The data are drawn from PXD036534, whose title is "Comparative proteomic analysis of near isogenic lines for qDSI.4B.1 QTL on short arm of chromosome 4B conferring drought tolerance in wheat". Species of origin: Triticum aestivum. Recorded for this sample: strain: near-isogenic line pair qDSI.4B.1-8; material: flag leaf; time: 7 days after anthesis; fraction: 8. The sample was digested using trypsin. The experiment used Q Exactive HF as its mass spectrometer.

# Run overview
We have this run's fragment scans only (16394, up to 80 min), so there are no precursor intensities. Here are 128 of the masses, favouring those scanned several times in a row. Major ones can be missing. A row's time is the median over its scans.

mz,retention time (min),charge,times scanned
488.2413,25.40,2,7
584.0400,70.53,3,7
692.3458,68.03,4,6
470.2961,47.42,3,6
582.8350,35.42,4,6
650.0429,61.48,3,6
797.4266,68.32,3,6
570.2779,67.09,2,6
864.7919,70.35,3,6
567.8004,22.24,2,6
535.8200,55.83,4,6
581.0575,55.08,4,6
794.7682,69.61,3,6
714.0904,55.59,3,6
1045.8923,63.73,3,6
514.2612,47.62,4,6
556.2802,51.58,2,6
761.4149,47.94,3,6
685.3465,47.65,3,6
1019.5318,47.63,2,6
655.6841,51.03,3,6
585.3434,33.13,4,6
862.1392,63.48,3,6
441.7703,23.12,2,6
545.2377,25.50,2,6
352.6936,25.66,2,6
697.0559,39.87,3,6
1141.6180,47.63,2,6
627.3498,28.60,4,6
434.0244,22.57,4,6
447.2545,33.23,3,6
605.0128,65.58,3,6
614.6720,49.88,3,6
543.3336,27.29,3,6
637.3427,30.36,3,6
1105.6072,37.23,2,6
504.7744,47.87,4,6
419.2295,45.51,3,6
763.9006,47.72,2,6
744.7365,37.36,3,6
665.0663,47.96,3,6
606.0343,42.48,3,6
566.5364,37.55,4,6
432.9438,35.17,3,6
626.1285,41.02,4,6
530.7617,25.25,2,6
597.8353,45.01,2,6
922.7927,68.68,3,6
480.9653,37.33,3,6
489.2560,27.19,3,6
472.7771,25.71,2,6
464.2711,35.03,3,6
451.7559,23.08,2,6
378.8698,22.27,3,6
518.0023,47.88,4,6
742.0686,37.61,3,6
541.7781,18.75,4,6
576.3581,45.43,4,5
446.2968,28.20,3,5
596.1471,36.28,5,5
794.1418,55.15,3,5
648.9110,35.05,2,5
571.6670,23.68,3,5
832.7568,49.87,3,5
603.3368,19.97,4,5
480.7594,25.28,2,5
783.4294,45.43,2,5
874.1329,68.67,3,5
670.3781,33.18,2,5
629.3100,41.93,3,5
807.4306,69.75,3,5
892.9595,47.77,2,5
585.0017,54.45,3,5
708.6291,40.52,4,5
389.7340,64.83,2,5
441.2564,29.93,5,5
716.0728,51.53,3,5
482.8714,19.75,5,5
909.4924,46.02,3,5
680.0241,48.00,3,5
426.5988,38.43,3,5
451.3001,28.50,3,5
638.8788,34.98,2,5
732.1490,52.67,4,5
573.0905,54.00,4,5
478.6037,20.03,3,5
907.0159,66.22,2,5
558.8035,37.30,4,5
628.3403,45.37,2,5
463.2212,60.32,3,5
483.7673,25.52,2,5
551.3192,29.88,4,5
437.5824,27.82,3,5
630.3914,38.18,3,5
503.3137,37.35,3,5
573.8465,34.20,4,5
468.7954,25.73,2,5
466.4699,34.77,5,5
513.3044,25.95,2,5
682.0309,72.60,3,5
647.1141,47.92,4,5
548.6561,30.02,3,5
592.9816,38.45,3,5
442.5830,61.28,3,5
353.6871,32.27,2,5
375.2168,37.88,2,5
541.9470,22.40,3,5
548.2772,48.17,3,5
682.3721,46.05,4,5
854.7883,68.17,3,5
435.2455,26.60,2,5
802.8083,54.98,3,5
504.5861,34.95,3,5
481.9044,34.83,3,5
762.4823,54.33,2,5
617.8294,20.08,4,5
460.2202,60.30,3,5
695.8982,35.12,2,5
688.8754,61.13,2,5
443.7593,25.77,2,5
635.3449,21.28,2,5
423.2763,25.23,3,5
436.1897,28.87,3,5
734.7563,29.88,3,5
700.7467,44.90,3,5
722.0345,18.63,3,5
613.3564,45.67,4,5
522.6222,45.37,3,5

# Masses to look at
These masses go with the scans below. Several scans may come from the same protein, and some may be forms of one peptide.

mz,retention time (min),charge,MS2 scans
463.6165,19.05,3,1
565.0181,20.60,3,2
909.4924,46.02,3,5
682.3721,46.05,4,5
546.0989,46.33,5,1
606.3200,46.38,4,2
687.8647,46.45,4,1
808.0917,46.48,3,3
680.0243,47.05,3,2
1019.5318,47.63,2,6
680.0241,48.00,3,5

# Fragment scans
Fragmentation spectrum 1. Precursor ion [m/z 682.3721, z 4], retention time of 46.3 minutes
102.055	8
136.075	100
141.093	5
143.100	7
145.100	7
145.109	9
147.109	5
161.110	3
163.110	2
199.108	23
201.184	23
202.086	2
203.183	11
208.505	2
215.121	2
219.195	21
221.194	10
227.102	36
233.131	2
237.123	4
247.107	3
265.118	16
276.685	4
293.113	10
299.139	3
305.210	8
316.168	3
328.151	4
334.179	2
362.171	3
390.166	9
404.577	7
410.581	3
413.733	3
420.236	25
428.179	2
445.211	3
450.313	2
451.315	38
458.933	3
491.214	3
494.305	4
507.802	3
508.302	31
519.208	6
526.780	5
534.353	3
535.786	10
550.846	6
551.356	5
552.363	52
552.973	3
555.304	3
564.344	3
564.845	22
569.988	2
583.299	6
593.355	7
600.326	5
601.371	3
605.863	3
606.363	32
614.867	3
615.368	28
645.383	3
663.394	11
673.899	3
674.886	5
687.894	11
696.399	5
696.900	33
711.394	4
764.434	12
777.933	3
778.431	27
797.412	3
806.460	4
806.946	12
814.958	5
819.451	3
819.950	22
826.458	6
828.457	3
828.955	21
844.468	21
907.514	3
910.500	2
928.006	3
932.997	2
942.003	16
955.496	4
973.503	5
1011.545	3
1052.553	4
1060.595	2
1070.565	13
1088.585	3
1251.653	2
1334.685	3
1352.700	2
Peak annotations: y1 = 451.315, y2 = 552.363, y2^2 = 276.685, y4 = 844.468, y5 = 973.503, y6 = 1070.565, y6^2 = 535.786, b1 = 420.236, b2 = 583.299, b3^2 = 508.302, b4^2 = 564.845, b5^2 = 615.368, b6^2 = 696.900, b7^2 = 778.431, b8^2 = 828.955, b10^2 = 942.003, y2-H2O = 534.353, y3-H2O = 663.394, y4-H2O = 826.458, y4-H2O^2 = 413.733, y5-H2O = 955.496, y6-H2O = 1052.553, y6-H2O^2 = 526.780, b5-H2O^2 = 606.363, b6-H2O^2 = 687.894, b8-H2O^2 = 819.950, b10-H2O^2 = 932.997, a2 = 555.304, int. TP = 199.108, int. PE = 227.102, int. TY-CO = 237.123, int. TY-H2O = 247.107, int. TY = 265.118, int. EY = 293.113, int. TPE = 328.151, int. YTP = 362.171, int. PEY = 390.166, int. TYY = 428.179, int. YTPE = 491.214, int. PEYE = 519.208, imm. E = 102.055, imm. Y = 136.075, tag ion = 305.210
Best candidate: [+304.2054]-DYK[+304.2054]LTYYTPEYETK[+304.2054]
Estimated confidence: 99%

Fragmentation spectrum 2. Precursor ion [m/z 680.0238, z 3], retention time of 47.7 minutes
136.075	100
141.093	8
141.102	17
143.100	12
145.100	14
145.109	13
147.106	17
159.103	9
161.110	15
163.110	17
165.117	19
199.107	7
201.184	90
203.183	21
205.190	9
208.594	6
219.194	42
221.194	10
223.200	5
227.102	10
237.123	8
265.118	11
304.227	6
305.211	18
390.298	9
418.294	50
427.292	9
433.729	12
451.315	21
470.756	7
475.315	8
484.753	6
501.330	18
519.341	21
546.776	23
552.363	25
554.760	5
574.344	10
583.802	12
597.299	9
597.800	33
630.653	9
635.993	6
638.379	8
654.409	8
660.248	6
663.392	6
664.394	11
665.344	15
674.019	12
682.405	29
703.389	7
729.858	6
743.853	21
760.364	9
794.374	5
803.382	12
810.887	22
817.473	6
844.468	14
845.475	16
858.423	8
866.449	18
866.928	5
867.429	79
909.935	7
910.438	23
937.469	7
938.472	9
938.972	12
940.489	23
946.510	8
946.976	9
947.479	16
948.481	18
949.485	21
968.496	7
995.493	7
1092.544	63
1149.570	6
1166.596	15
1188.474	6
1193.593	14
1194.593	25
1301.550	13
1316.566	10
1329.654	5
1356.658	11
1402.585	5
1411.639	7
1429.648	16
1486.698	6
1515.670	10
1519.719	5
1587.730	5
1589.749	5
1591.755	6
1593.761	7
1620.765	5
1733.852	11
Peak annotations: y1 = 451.315, y2 = 552.363, y3 = 703.389, y4 = 866.449, y4^2 = 433.729, y5 = 995.493, y6 = 1092.544, y6^2 = 546.776, y7 = 1193.593, y7^2 = 597.299, y8 = 1356.658, y9 = 1519.719, y9^2 = 760.364, y10 = 1620.765, y10^2 = 810.887, b1 = 418.294, b2 = 519.341, b3 = 682.405, b4 = 845.475, b5 = 946.510, b9 = 1486.698, b10 = 1587.730, b2-H2O = 501.330, b3-H2O = 664.394, a1 = 390.298, a3 = 654.409, a4 = 817.473, prec-H2O^3 = 674.019, imm. Y = 136.075, tag ion = 305.211
Best candidate: [+304.2054]-LTYYTPEYETK[+304.2054] with a sodium ion in place of a proton (+21.982 Da) (unlocalised)
Estimated confidence: 90%

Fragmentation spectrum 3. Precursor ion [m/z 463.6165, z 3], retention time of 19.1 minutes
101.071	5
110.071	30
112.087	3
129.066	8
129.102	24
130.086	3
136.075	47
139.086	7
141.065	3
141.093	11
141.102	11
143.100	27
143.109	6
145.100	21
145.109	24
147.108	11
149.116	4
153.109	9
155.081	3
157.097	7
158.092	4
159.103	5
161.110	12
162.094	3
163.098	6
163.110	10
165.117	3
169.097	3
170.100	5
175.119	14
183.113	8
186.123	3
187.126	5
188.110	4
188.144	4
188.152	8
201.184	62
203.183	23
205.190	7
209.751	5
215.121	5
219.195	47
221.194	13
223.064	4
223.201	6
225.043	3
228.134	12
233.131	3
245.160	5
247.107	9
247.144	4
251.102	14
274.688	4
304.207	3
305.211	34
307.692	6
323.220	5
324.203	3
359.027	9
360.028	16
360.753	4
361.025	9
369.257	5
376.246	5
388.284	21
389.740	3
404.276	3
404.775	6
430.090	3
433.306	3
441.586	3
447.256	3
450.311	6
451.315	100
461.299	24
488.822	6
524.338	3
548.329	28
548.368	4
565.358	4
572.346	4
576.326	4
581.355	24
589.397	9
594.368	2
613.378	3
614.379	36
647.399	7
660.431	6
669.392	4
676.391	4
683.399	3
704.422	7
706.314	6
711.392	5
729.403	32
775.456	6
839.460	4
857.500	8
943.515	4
Peak annotations: y1 = 451.315, y2 = 614.379, y2^2 = 307.692, y3 = 729.403, y4^2 = 581.355, b2 = 129.066, b3 = 228.134, b4 = 660.431, b5 = 775.456, y1-H2O = 433.306, y3-H2O = 711.392, y4-H2O^2 = 572.346, a2 = 101.071, int. GVK[+304.2054] = 589.397, int. VK[+304.2054]D = 647.399, int. GVK[+304.2054]D = 704.422, imm. Y = 136.075, tag ion = 305.211
Best candidate: AGVK[+304.2054]DYK[+304.2054]
Estimated confidence: 95%

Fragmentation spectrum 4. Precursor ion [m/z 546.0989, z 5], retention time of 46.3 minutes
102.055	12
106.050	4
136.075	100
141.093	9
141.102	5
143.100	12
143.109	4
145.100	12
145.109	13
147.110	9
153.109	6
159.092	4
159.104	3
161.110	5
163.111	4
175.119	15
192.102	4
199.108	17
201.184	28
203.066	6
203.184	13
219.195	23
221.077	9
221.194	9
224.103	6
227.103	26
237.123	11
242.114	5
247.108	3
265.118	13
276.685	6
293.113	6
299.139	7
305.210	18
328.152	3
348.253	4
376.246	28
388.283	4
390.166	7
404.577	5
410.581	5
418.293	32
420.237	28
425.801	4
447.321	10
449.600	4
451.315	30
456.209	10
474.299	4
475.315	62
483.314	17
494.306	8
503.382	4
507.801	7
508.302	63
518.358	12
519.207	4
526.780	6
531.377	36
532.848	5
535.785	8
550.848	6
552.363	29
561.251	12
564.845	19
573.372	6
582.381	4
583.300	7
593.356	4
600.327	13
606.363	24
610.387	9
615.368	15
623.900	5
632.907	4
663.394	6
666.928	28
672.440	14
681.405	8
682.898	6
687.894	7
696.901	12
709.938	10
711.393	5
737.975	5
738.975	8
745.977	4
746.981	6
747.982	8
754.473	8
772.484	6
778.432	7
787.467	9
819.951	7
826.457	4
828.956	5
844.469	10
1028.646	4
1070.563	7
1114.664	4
Same neutral mass as scan 1, in a different charge state and at about the same time. Recurring here: scan 1's b7^2, b8^2, y1, y2, y2^2, y4, y6 and y6^2.
Peak annotations: y1 = 451.315, y2 = 552.363, y2^2 = 276.685, y3 = 681.405, y4 = 844.469, y6 = 1070.563, y6^2 = 535.785, b1 = 420.237, b2 = 583.300, b3^2 = 508.302, b4^2 = 564.845, b5^2 = 615.368, b6^2 = 696.901, b7^2 = 778.432, b8^2 = 828.956, y3-H2O = 663.394, y4-H2O = 826.457, y6-H2O^2 = 526.780, b5-H2O^2 = 606.363, b6-H2O^2 = 687.894, b8-H2O^2 = 819.951, int. PEY = 390.166, int. PEYE = 519.207, imm. E = 102.055, imm. Y = 136.075, tag ion = 305.210
Best candidate: [+304.2054]-DYK[+304.2054]LTYYTPEYETK[+304.2054]
Estimated confidence: 99%
Looks chimeric with: [+304.2054]-LK[+304.2054]DVVTVVR (3+, m/z 546.36): y1 = 175.119, y4 = 474.299, y5 = 573.372, y6 = 672.440, y7 = 787.467

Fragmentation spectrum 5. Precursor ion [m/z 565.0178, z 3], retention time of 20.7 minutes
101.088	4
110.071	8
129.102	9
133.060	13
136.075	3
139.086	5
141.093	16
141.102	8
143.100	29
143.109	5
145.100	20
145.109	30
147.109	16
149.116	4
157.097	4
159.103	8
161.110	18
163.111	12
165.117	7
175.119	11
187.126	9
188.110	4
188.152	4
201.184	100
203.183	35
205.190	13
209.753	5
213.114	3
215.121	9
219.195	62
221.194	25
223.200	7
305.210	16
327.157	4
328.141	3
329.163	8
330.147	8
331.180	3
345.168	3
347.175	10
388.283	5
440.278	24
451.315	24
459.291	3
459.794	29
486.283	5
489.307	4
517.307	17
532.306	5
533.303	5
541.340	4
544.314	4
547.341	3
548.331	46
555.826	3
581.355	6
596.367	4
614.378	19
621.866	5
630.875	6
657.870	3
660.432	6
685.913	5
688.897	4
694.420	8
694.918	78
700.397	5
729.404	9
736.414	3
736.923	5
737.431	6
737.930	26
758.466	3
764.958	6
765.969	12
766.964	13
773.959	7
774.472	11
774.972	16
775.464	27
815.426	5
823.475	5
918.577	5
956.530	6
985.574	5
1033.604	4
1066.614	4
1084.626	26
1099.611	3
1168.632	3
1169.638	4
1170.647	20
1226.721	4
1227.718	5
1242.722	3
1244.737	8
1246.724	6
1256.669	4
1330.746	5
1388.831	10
Against scan 3, this peptide measures about 304.20 Da heavier. Shared peaks include scan 3's y1, y2, y3 and y4^2.
Peak annotations: y1 = 451.315, y2 = 614.378, y3 = 729.404, y4^2 = 581.355, b6 = 1242.722, b6^2 = 621.866, y2-H2O = 596.367, imm. Y = 136.075, tag ion = 305.210
Best candidate: [+304.2054]-AGVK[+304.2054]DYK[+304.2054]
Estimated confidence: 90%

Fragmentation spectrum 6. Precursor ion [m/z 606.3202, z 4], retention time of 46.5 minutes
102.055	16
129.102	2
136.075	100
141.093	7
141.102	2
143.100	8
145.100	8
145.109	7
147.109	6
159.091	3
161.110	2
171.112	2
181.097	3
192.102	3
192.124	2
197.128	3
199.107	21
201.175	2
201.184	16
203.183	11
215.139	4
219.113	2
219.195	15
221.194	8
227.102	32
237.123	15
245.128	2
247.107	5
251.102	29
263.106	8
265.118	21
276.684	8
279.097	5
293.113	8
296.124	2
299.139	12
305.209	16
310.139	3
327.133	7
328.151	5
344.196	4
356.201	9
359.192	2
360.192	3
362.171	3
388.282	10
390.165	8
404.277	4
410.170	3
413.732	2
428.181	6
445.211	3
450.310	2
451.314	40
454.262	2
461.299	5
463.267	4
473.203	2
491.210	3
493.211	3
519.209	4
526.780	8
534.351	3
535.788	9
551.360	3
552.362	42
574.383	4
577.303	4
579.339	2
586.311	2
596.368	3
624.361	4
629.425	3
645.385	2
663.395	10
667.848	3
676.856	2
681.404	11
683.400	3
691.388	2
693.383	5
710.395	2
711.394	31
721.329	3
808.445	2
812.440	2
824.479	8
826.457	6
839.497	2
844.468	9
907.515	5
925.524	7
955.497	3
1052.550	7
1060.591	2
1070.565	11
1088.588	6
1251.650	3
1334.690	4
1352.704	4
Relative to scan 4, this peptide measures about 304.21 Da lighter. The peaks in common include scan 4's y1, y2, y2^2, y3, y4, y6 and y6^2. Moved by the same mass, divided by the ion's charge: scan 4's b2 to 279.097, b3^2 to 356.201, b5^2 to 463.267, b8^2 to 676.856.
Peak annotations: y1 = 451.314, y2 = 552.362, y2^2 = 276.684, y3 = 681.404, y4 = 844.468, y6 = 1070.565, y6^2 = 535.788, y7^2 = 586.311, y8 = 1334.690, y8^2 = 667.848, b2 = 279.097, b3 = 711.394, b3^2 = 356.201, b4 = 824.479, b5 = 925.524, b5^2 = 463.267, b6 = 1088.588, b7 = 1251.650, b8 = 1352.704, b8^2 = 676.856, y2-H2O = 534.351, y3-H2O = 663.395, y4-H2O = 826.457, y4-H2O^2 = 413.732, y5-H2O = 955.497, y6-H2O = 1052.550, y6-H2O^2 = 526.780, y7-H2O^2 = 577.303, b3-H2O = 693.383, b5-H2O = 907.515, b5-H2O^2 = 454.262, a2 = 251.102, a3 = 683.400, a6 = 1060.591, int. TP-CO = 171.112, int. TP-H2O = 181.097, int. LT-H2O = 197.128, int. TP = 199.107, int. LT = 215.139, int. PE = 227.102, int. TY-CO = 237.123, int. TY-H2O = 247.107, int. TY = 265.118, int. EY = 293.113, int. YY-CO = 299.139, int. TPE-H2O = 310.139, int. YY = 327.133, int. TPE = 328.151, int. YTP = 362.171, int. PEY = 390.165, int. TYY-H2O = 410.170, int. TYY = 428.181, int. YTPE = 491.210, int. PEYE = 519.209, int. YK[+304.2054] = 596.368, imm. E = 102.055, imm. Y = 136.075, tag ion = 305.209
Best candidate: DYK[+304.2054]LTYYTPEYETK[+304.2054]
Estimated confidence: 99%

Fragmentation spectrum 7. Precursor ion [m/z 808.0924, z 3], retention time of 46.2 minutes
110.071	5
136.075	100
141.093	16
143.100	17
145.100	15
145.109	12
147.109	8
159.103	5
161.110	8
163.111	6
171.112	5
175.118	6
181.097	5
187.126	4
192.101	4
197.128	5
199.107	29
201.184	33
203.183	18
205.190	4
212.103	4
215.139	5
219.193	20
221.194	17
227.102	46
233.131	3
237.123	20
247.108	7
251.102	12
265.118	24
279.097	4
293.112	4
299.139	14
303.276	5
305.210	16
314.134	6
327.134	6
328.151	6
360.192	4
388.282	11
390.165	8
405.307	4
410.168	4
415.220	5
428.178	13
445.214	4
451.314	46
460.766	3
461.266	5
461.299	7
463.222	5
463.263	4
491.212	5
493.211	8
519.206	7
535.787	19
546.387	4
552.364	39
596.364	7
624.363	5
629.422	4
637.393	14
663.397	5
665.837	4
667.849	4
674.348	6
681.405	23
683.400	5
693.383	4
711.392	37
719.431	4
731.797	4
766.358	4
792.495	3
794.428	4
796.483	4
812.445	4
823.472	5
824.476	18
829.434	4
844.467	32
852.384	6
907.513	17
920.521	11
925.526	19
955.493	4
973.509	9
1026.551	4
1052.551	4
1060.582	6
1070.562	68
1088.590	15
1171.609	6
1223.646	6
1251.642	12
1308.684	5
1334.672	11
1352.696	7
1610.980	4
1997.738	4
The same neutral mass as scan 6, at another charge and at about the same time. The peaks in common include scan 6's b8, y1, y2, y3, y4, y6, y6^2 and y8.
Peak annotations: y1 = 451.314, y2 = 552.364, y3 = 681.405, y4 = 844.467, y5 = 973.509, y6 = 1070.562, y6^2 = 535.787, y7 = 1171.609, y8 = 1334.672, b2 = 279.097, b3 = 711.392, b4 = 824.476, b5 = 925.526, b5^2 = 463.263, b6 = 1088.590, b7 = 1251.642, b8 = 1352.696, y3-H2O = 663.397, y5-H2O = 955.493, y6-H2O = 1052.551, b3-H2O = 693.383, b5-H2O = 907.513, a2 = 251.102, a3 = 683.400, a4 = 796.483, int. TP-CO = 171.112, int. TP-H2O = 181.097, int. LT-H2O = 197.128, int. TP = 199.107, int. LT = 215.139, int. PE = 227.102, int. TY-CO = 237.123, int. TY-H2O = 247.108, int. TY = 265.118, int. EY = 293.112, int. YY-CO = 299.139, int. YY = 327.134, int. TPE = 328.151, int. PEY = 390.165, int. TYY-H2O = 410.168, int. TYY = 428.178, int. YTPE = 491.212, int. PEYE = 519.206, int. K[+304.2054]L = 546.387, int. YK[+304.2054] = 596.364, imm. Y = 136.075, tag ion = 305.210
Best candidate: DYK[+304.2054]LTYYTPEYETK[+304.2054]
Estimated confidence: 99%

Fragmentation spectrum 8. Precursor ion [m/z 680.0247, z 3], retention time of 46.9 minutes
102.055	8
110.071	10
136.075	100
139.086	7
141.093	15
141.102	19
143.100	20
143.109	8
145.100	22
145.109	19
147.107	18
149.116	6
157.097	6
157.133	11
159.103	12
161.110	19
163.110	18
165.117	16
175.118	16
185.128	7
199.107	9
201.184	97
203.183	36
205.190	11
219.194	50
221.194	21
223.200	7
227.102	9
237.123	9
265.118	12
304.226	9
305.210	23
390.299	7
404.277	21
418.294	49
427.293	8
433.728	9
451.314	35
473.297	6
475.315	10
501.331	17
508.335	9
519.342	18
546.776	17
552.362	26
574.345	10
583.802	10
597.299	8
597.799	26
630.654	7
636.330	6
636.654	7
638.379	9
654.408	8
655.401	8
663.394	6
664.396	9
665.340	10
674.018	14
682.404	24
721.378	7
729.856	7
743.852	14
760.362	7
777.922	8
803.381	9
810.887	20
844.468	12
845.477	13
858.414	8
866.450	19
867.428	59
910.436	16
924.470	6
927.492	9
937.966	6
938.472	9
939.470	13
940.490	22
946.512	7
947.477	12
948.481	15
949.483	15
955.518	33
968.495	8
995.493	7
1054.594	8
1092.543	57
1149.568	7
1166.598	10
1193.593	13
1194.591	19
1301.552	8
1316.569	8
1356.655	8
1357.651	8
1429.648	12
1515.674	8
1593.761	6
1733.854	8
Same precursor as scan 2. A modification may sit on another residue here, which would move the fragments between the two sites. Shared peaks include that scan's y5, y6, y6^2, y7, y7^2, y8, y9^2 and y10^2.
Peak annotations: y1 = 451.314, y2 = 552.362, y4 = 844.468, y5 = 995.493, y6 = 1092.543, y6^2 = 546.776, y7 = 1193.593, y7^2 = 597.299, y8 = 1356.655, y9^2 = 760.362, y10^2 = 810.887, b1 = 418.294, b2 = 519.342, b3 = 682.404, b5 = 946.512, b7 = 1194.591, b8 = 1357.651, y3-H2O = 663.394, b2-H2O = 501.331, b3-H2O = 664.396, a1 = 390.299, a3 = 654.408, a7 = 1166.598, prec-H2O^3 = 674.018, imm. E = 102.055, imm. Y = 136.075, tag ion = 305.210, y4 M+1 = 845.477
Best candidate: [+304.2054]-LTYYTPEYETK[+304.2054] + a sodium ion in place of a proton (+21.982 Da) (site open)
Estimated confidence: 90%

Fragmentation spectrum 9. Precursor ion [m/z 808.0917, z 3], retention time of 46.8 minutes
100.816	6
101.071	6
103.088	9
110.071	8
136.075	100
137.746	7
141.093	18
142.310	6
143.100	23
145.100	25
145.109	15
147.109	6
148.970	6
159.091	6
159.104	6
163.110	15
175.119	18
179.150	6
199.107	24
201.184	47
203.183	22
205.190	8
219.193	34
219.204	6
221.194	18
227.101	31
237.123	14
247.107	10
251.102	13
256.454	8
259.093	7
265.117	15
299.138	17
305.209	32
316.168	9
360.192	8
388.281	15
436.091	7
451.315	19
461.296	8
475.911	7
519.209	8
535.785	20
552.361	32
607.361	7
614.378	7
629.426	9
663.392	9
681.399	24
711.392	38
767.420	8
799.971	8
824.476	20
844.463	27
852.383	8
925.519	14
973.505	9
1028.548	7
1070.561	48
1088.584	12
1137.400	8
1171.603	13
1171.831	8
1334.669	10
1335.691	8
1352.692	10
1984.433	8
Same neutral mass as scan 6, at another charge and at about the same time. The peaks in common include that scan's b8, y1, y2, y3, y4, y6, y6^2 and y8.
Peak annotations: y1 = 451.315, y2 = 552.361, y3 = 681.399, y4 = 844.463, y5 = 973.505, y6 = 1070.561, y6^2 = 535.785, y7 = 1171.603, y8 = 1334.669, b3 = 711.392, b4 = 824.476, b5 = 925.519, b6 = 1088.584, b8 = 1352.692, y3-H2O = 663.392, a2 = 251.102, int. TP = 199.107, int. PE = 227.101, int. TY-CO = 237.123, int. TY-H2O = 247.107, int. TY = 265.117, imm. Y = 136.075, tag ion = 305.209
Best candidate: DYK[+304.2054]LTYYTPEYETK[+304.2054]
Estimated confidence: 99%

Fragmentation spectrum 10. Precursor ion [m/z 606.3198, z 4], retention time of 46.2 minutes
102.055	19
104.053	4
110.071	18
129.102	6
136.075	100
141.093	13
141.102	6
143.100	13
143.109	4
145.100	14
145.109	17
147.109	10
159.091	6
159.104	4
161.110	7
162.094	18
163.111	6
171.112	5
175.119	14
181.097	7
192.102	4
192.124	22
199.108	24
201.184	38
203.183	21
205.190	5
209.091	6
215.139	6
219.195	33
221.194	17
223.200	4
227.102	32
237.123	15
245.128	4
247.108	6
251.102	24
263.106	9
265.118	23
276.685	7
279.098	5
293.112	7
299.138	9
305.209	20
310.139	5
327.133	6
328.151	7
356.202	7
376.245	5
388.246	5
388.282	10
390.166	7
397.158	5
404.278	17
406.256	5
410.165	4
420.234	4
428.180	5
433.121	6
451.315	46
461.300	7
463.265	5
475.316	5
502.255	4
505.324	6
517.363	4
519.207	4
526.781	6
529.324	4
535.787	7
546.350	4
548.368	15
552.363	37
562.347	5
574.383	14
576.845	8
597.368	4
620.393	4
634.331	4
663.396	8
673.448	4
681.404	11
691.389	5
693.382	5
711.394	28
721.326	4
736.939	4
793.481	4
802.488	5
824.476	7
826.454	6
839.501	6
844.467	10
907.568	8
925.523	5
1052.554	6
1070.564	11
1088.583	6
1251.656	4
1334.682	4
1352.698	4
The same precursor as scan 6 and at about the same time. Recurring here: scan 6's y1, y2, y2^2, y3, y4, y6, y6^2 and y8.
Peak annotations: y1 = 451.315, y2 = 552.363, y2^2 = 276.685, y3 = 681.404, y4 = 844.467, y6 = 1070.564, y6^2 = 535.787, y8 = 1334.682, b2 = 279.098, b3 = 711.394, b3^2 = 356.202, b4 = 824.476, b5 = 925.523, b5^2 = 463.265, b6 = 1088.583, b7 = 1251.656, b8 = 1352.698, y3-H2O = 663.396, y4-H2O = 826.454, y6-H2O = 1052.554, y6-H2O^2 = 526.781, b3-H2O = 693.382, a2 = 251.102, int. TPE-H2O = 310.139, int. TPE = 328.151, int. PEY = 390.166, int. TYY = 428.180, int. PEYE = 519.207, imm. E = 102.055, imm. Y = 136.075, tag ion = 305.209
Best candidate: DYK[+304.2054]LTYYTPEYETK[+304.2054]
Estimated confidence: 99%

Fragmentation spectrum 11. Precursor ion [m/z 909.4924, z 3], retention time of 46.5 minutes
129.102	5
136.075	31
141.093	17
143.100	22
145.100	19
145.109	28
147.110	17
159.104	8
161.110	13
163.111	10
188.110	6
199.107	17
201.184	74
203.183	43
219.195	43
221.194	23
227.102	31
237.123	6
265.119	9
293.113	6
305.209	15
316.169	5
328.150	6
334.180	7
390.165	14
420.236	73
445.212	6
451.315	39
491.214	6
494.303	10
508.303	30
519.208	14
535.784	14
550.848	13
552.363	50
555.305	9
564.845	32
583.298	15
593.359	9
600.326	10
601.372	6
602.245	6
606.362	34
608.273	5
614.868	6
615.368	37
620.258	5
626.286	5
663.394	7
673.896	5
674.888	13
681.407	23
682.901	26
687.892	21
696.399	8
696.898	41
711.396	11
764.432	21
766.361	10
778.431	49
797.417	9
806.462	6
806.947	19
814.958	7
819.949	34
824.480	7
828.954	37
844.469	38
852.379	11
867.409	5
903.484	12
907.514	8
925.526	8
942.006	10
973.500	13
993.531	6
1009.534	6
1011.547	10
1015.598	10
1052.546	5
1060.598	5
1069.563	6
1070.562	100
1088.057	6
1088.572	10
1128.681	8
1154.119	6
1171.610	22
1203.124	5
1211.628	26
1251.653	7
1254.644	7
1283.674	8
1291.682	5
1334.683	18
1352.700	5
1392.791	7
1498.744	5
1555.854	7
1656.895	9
Same neutral mass as scan 4, in a different charge state and at about the same time. Recurring here: scan 4's b7^2, b8^2, y1, y2, y3, y4, y6 and y6^2.
Peak annotations: y1 = 451.315, y2 = 552.363, y3 = 681.407, y4 = 844.469, y6 = 1070.562, y6^2 = 535.784, y7 = 1171.610, y8 = 1334.683, y13^2 = 1154.119, b1 = 420.236, b2 = 583.298, b3 = 1015.598, b3^2 = 508.303, b4 = 1128.681, b4^2 = 564.845, b5^2 = 615.368, b6 = 1392.791, b6^2 = 696.898, b7 = 1555.854, b7^2 = 778.431, b8 = 1656.895, b8^2 = 828.954, b10^2 = 942.006, b12^2 = 1088.057, y3-H2O = 663.394, y6-H2O = 1052.546, b5-H2O^2 = 606.362, b6-H2O^2 = 687.892, b8-H2O^2 = 819.949, a2 = 555.305, prec-H2O^3 = 903.484, int. TP = 199.107, int. PE = 227.102, int. TY-CO = 237.123, int. TY = 265.119, int. EY = 293.113, int. TPE = 328.150, int. PEY = 390.165, int. YTPE = 491.214, int. PEYE = 519.208, imm. Y = 136.075, tag ion = 305.209
Best candidate: [+304.2054]-DYK[+304.2054]LTYYTPEYETK[+304.2054]
Estimated confidence: 99%

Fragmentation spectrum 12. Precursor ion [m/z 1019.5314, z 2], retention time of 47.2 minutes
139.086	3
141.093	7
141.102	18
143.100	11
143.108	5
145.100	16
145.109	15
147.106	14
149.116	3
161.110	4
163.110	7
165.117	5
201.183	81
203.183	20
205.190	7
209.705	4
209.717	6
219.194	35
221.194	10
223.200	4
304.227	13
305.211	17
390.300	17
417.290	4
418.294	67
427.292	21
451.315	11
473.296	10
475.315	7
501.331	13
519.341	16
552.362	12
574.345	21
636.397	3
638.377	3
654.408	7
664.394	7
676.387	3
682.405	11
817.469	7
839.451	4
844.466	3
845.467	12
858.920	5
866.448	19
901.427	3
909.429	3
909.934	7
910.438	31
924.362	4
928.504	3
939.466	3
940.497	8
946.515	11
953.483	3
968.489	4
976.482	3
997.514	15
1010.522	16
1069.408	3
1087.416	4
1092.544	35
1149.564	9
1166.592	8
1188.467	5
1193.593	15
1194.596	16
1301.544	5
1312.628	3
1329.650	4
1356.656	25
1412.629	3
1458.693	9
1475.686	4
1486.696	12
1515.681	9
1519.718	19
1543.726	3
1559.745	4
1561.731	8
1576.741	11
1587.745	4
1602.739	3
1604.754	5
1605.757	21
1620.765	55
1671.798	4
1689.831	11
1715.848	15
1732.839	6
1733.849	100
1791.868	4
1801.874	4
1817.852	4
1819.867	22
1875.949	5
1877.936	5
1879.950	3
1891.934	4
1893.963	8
The same neutral mass as scan 2, at another charge. A modification may sit on another residue here, which would move the fragments between the two sites. Shared peaks include that scan's b10, y1, y2, y6, y7, y8, y9 and y10.
Peak annotations: y1 = 451.315, y2 = 552.362, y4 = 844.466, y6 = 1092.544, y7 = 1193.593, y8 = 1356.656, y9 = 1519.718, y10 = 1620.765, b1 = 418.294, b2 = 519.341, b3 = 682.405, b4 = 845.467, b5 = 946.515, b7 = 1194.596, b9 = 1486.696, b10 = 1587.745, b2-H2O = 501.331, b3-H2O = 664.394, b5-H2O = 928.504, a1 = 390.300, a3 = 654.408, a4 = 817.469, a7 = 1166.592, a9 = 1458.693, a10 = 1559.745, prec-H2O^2 = 1010.522, tag ion = 305.211
Best candidate: [+304.2054]-LTYYTPEYETK[+304.2054] and a sodium ion in place of a proton (+21.982 Da), position not fixed by the fragments
Estimated confidence: 90%

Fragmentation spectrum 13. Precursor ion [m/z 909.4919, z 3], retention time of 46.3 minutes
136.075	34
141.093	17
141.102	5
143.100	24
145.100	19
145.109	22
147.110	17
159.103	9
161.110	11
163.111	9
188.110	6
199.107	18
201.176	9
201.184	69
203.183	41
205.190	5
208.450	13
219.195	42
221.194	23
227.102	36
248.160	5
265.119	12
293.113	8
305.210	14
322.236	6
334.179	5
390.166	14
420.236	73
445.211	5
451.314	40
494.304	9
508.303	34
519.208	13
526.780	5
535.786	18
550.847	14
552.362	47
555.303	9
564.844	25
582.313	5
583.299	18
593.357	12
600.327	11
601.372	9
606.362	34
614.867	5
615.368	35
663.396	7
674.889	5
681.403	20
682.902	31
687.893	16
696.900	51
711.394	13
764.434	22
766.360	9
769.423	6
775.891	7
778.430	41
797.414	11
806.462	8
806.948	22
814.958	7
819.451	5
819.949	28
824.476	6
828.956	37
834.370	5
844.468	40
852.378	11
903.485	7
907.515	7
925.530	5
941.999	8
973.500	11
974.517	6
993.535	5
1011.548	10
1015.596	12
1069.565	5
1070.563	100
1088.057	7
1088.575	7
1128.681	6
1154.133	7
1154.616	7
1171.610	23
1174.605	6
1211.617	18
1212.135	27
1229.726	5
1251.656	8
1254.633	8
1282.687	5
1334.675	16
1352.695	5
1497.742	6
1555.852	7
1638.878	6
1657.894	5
Same precursor as scan 11 and at about the same time. The peaks in common include scan 11's y1, y2, y3, y4, y6, y6^2, y7 and y8.
Peak annotations: y1 = 451.314, y2 = 552.362, y3 = 681.403, y4 = 844.468, y5 = 973.500, y6 = 1070.563, y6^2 = 535.786, y7 = 1171.610, y8 = 1334.675, y9 = 1497.742, b1 = 420.236, b2 = 583.299, b3 = 1015.596, b3^2 = 508.303, b4 = 1128.681, b4^2 = 564.844, b5 = 1229.726, b5^2 = 615.368, b6^2 = 696.900, b7 = 1555.852, b7^2 = 778.430, b8^2 = 828.956, b10^2 = 941.999, b12^2 = 1088.057, y3-H2O = 663.396, y6-H2O^2 = 526.780, b5-H2O^2 = 606.362, b6-H2O^2 = 687.893, b7-H2O^2 = 769.423, b8-H2O = 1638.878, b8-H2O^2 = 819.949, a2 = 555.303, prec-H2O^3 = 903.485, int. TP = 199.107, int. PE = 227.102, int. TY = 265.119, int. EY = 293.113, int. PEY = 390.166, int. PEYE = 519.208, imm. Y = 136.075, tag ion = 305.210
Best candidate: [+304.2054]-DYK[+304.2054]LTYYTPEYETK[+304.2054]
Estimated confidence: 99%

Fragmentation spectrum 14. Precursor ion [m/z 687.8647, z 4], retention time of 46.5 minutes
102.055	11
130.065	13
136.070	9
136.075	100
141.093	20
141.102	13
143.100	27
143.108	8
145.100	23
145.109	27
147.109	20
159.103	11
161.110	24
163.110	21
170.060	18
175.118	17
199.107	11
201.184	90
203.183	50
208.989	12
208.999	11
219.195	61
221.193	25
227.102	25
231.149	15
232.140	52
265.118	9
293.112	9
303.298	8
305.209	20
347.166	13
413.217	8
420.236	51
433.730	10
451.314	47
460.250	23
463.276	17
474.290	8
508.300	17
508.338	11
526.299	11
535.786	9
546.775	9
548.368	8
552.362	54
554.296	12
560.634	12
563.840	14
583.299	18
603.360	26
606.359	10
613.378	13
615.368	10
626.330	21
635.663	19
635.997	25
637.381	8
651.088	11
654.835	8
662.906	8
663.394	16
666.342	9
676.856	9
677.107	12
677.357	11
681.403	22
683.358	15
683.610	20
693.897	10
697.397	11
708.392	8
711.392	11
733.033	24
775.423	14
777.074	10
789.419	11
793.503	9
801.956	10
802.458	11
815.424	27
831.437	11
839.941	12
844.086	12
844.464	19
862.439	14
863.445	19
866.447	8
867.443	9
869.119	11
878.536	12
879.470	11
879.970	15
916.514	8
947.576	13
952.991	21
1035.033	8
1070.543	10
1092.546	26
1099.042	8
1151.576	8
Compared with scan 1, the neutral mass is about 21.97 Da heavier. Recurring here: that scan's b1, b2, b3^2, b5^2, y1, y2 and y4. Shifted by that mass, divided by the ion's charge: scan 1's b10^2 to 952.991, y6 to 1092.546, y6^2 to 546.775.
Peak annotations: y1 = 451.314, y2 = 552.362, y3 = 681.403, y4 = 844.464, y6 = 1092.546, y6^2 = 546.775, y13^3 = 777.074, b1 = 420.236, b2 = 583.299, b3^2 = 508.300, b5^2 = 615.368, b10^2 = 952.991, b12^2 = 1099.042, y3-H2O = 663.394, b5-H2O^2 = 606.359, prec-H2O^4 = 683.358, prec-NH3^4 = 683.610, imm. E = 102.055, imm. Y = 136.075, tag ion = 305.209
Best candidate: [+304.2054]-DYK[+304.2054]LTYYTPEYETK[+304.2054] plus a sodium ion in place of a proton (+21.982 Da), site not determined
Estimated confidence: 90%

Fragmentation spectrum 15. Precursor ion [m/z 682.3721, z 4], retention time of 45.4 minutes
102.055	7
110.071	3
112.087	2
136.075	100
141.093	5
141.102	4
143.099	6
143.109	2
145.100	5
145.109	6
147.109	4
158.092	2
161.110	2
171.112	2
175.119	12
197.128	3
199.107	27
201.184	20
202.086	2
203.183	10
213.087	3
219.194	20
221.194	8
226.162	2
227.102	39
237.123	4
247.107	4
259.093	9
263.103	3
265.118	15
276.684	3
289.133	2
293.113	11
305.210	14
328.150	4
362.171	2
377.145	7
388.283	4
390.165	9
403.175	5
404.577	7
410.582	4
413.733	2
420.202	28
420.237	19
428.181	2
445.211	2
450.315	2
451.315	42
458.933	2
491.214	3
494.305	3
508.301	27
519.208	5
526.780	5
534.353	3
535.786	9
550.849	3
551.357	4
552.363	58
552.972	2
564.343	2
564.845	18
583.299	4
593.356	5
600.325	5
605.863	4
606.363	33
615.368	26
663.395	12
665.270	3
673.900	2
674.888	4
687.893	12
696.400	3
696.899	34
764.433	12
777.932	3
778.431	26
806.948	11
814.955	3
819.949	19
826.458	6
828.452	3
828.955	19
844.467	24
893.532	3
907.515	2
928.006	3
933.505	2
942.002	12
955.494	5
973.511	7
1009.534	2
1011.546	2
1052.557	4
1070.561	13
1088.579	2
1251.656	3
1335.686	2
The same precursor as scan 1. Shared peaks include that scan's b10^2, y1, y2, y2^2, y4, y5, y6 and y6^2.
Peak annotations: y1 = 451.315, y1^2 = 226.162, y2 = 552.363, y2^2 = 276.684, y4 = 844.467, y5 = 973.511, y6 = 1070.561, y6^2 = 535.786, b1 = 420.237, b2 = 583.299, b3^2 = 508.301, b4^2 = 564.845, b5^2 = 615.368, b6^2 = 696.899, b7^2 = 778.431, b8^2 = 828.955, b10^2 = 942.002, y2-H2O = 534.353, y3-H2O = 663.395, y4-H2O = 826.458, y4-H2O^2 = 413.733, y5-H2O = 955.494, y6-H2O = 1052.557, y6-H2O^2 = 526.780, b5-H2O^2 = 606.363, b6-H2O^2 = 687.893, b8-H2O^2 = 819.949, int. TP-CO = 171.112, int. TP = 199.107, int. PE = 227.102, int. TY-CO = 237.123, int. TY-H2O = 247.107, int. TY = 265.118, int. EY = 293.113, int. TPE = 328.150, int. YTP = 362.171, int. PEY = 390.165, int. TYY = 428.181, int. YTPE = 491.214, int. PEYE = 519.208, imm. E = 102.055, imm. Y = 136.075, tag ion = 305.210
Best candidate: [+304.2054]-DYK[+304.2054]LTYYTPEYETK[+304.2054]
Estimated confidence: 99%

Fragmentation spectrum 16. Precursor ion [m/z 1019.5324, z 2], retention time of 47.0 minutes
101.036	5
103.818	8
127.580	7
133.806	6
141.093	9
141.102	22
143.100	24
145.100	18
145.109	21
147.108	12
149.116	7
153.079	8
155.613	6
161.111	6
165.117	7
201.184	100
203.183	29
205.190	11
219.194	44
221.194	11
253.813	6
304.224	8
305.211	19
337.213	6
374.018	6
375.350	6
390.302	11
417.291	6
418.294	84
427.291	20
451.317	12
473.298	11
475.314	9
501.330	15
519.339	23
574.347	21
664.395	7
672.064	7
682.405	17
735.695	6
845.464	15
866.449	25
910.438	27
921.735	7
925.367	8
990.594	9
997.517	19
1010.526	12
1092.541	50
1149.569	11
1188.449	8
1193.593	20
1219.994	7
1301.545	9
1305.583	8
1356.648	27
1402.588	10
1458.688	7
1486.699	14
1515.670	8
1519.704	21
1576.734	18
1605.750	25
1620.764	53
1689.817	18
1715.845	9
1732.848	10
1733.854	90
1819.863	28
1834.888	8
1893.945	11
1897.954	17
The same neutral mass as scan 2, at another charge. The peaks in common include scan 2's b9, y1, y4, y6, y7, y8, y9 and y10.
Peak annotations: y1 = 451.317, y4 = 866.449, y6 = 1092.541, y7 = 1193.593, y8 = 1356.648, y9 = 1519.704, y10 = 1620.764, b1 = 418.294, b2 = 519.339, b3 = 682.405, b4 = 845.464, b9 = 1486.699, b2-H2O = 501.330, b3-H2O = 664.395, a1 = 390.302, prec-H2O^2 = 1010.526, tag ion = 305.211
Best candidate: [+304.2054]-LTYYTPEYETK[+304.2054] and a sodium ion in place of a proton (+21.982 Da), position not fixed by the fragments
Estimated confidence: 90%

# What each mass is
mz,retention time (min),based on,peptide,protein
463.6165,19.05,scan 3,AGVK[+304.2054]DYK[+304.2054],rbcL
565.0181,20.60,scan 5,[+304.2054]-AGVK[+304.2054]DYK[+304.2054],rbcL
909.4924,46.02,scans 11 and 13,[+304.2054]-DYK[+304.2054]LTYYTPEYETK[+304.2054],rbcL
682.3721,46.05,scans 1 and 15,[+304.2054]-DYK[+304.2054]LTYYTPEYETK[+304.2054],rbcL
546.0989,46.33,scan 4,[+304.2054]-DYK[+304.2054]LTYYTPEYETK[+304.2054],rbcL
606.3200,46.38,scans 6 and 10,DYK[+304.2054]LTYYTPEYETK[+304.2054],rbcL
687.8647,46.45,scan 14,[+304.2054]-DYK[+304.2054]LTYYTPEYETK[+304.2054] + a sodium ion in place of a proton (+21.982 Da) (site open),rbcL
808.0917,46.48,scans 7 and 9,DYK[+304.2054]LTYYTPEYETK[+304.2054],rbcL
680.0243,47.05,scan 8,[+304.2054]-LTYYTPEYETK[+304.2054] with a sodium ion in place of a proton (+21.982 Da); the site is not settled,rbcL
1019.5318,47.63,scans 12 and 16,"[+304.2054]-LTYYTPEYETK[+304.2054], carrying a sodium ion in place of a proton (+21.982 Da) at an undetermined site",rbcL
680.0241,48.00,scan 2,"[+304.2054]-LTYYTPEYETK[+304.2054] plus a sodium ion in place of a proton (+21.982 Da), site not determined",rbcL

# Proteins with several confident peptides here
- Scans 1, 2, 3, 4, 5, 6, 7, 8, 9, 10, 11, 12, 13, 14, 15 and 16: 3 peptides of Ribulose bisphosphate carboxylase large chain (rbcL, P11383). These scans cover residues 15-32 of its 477 residues.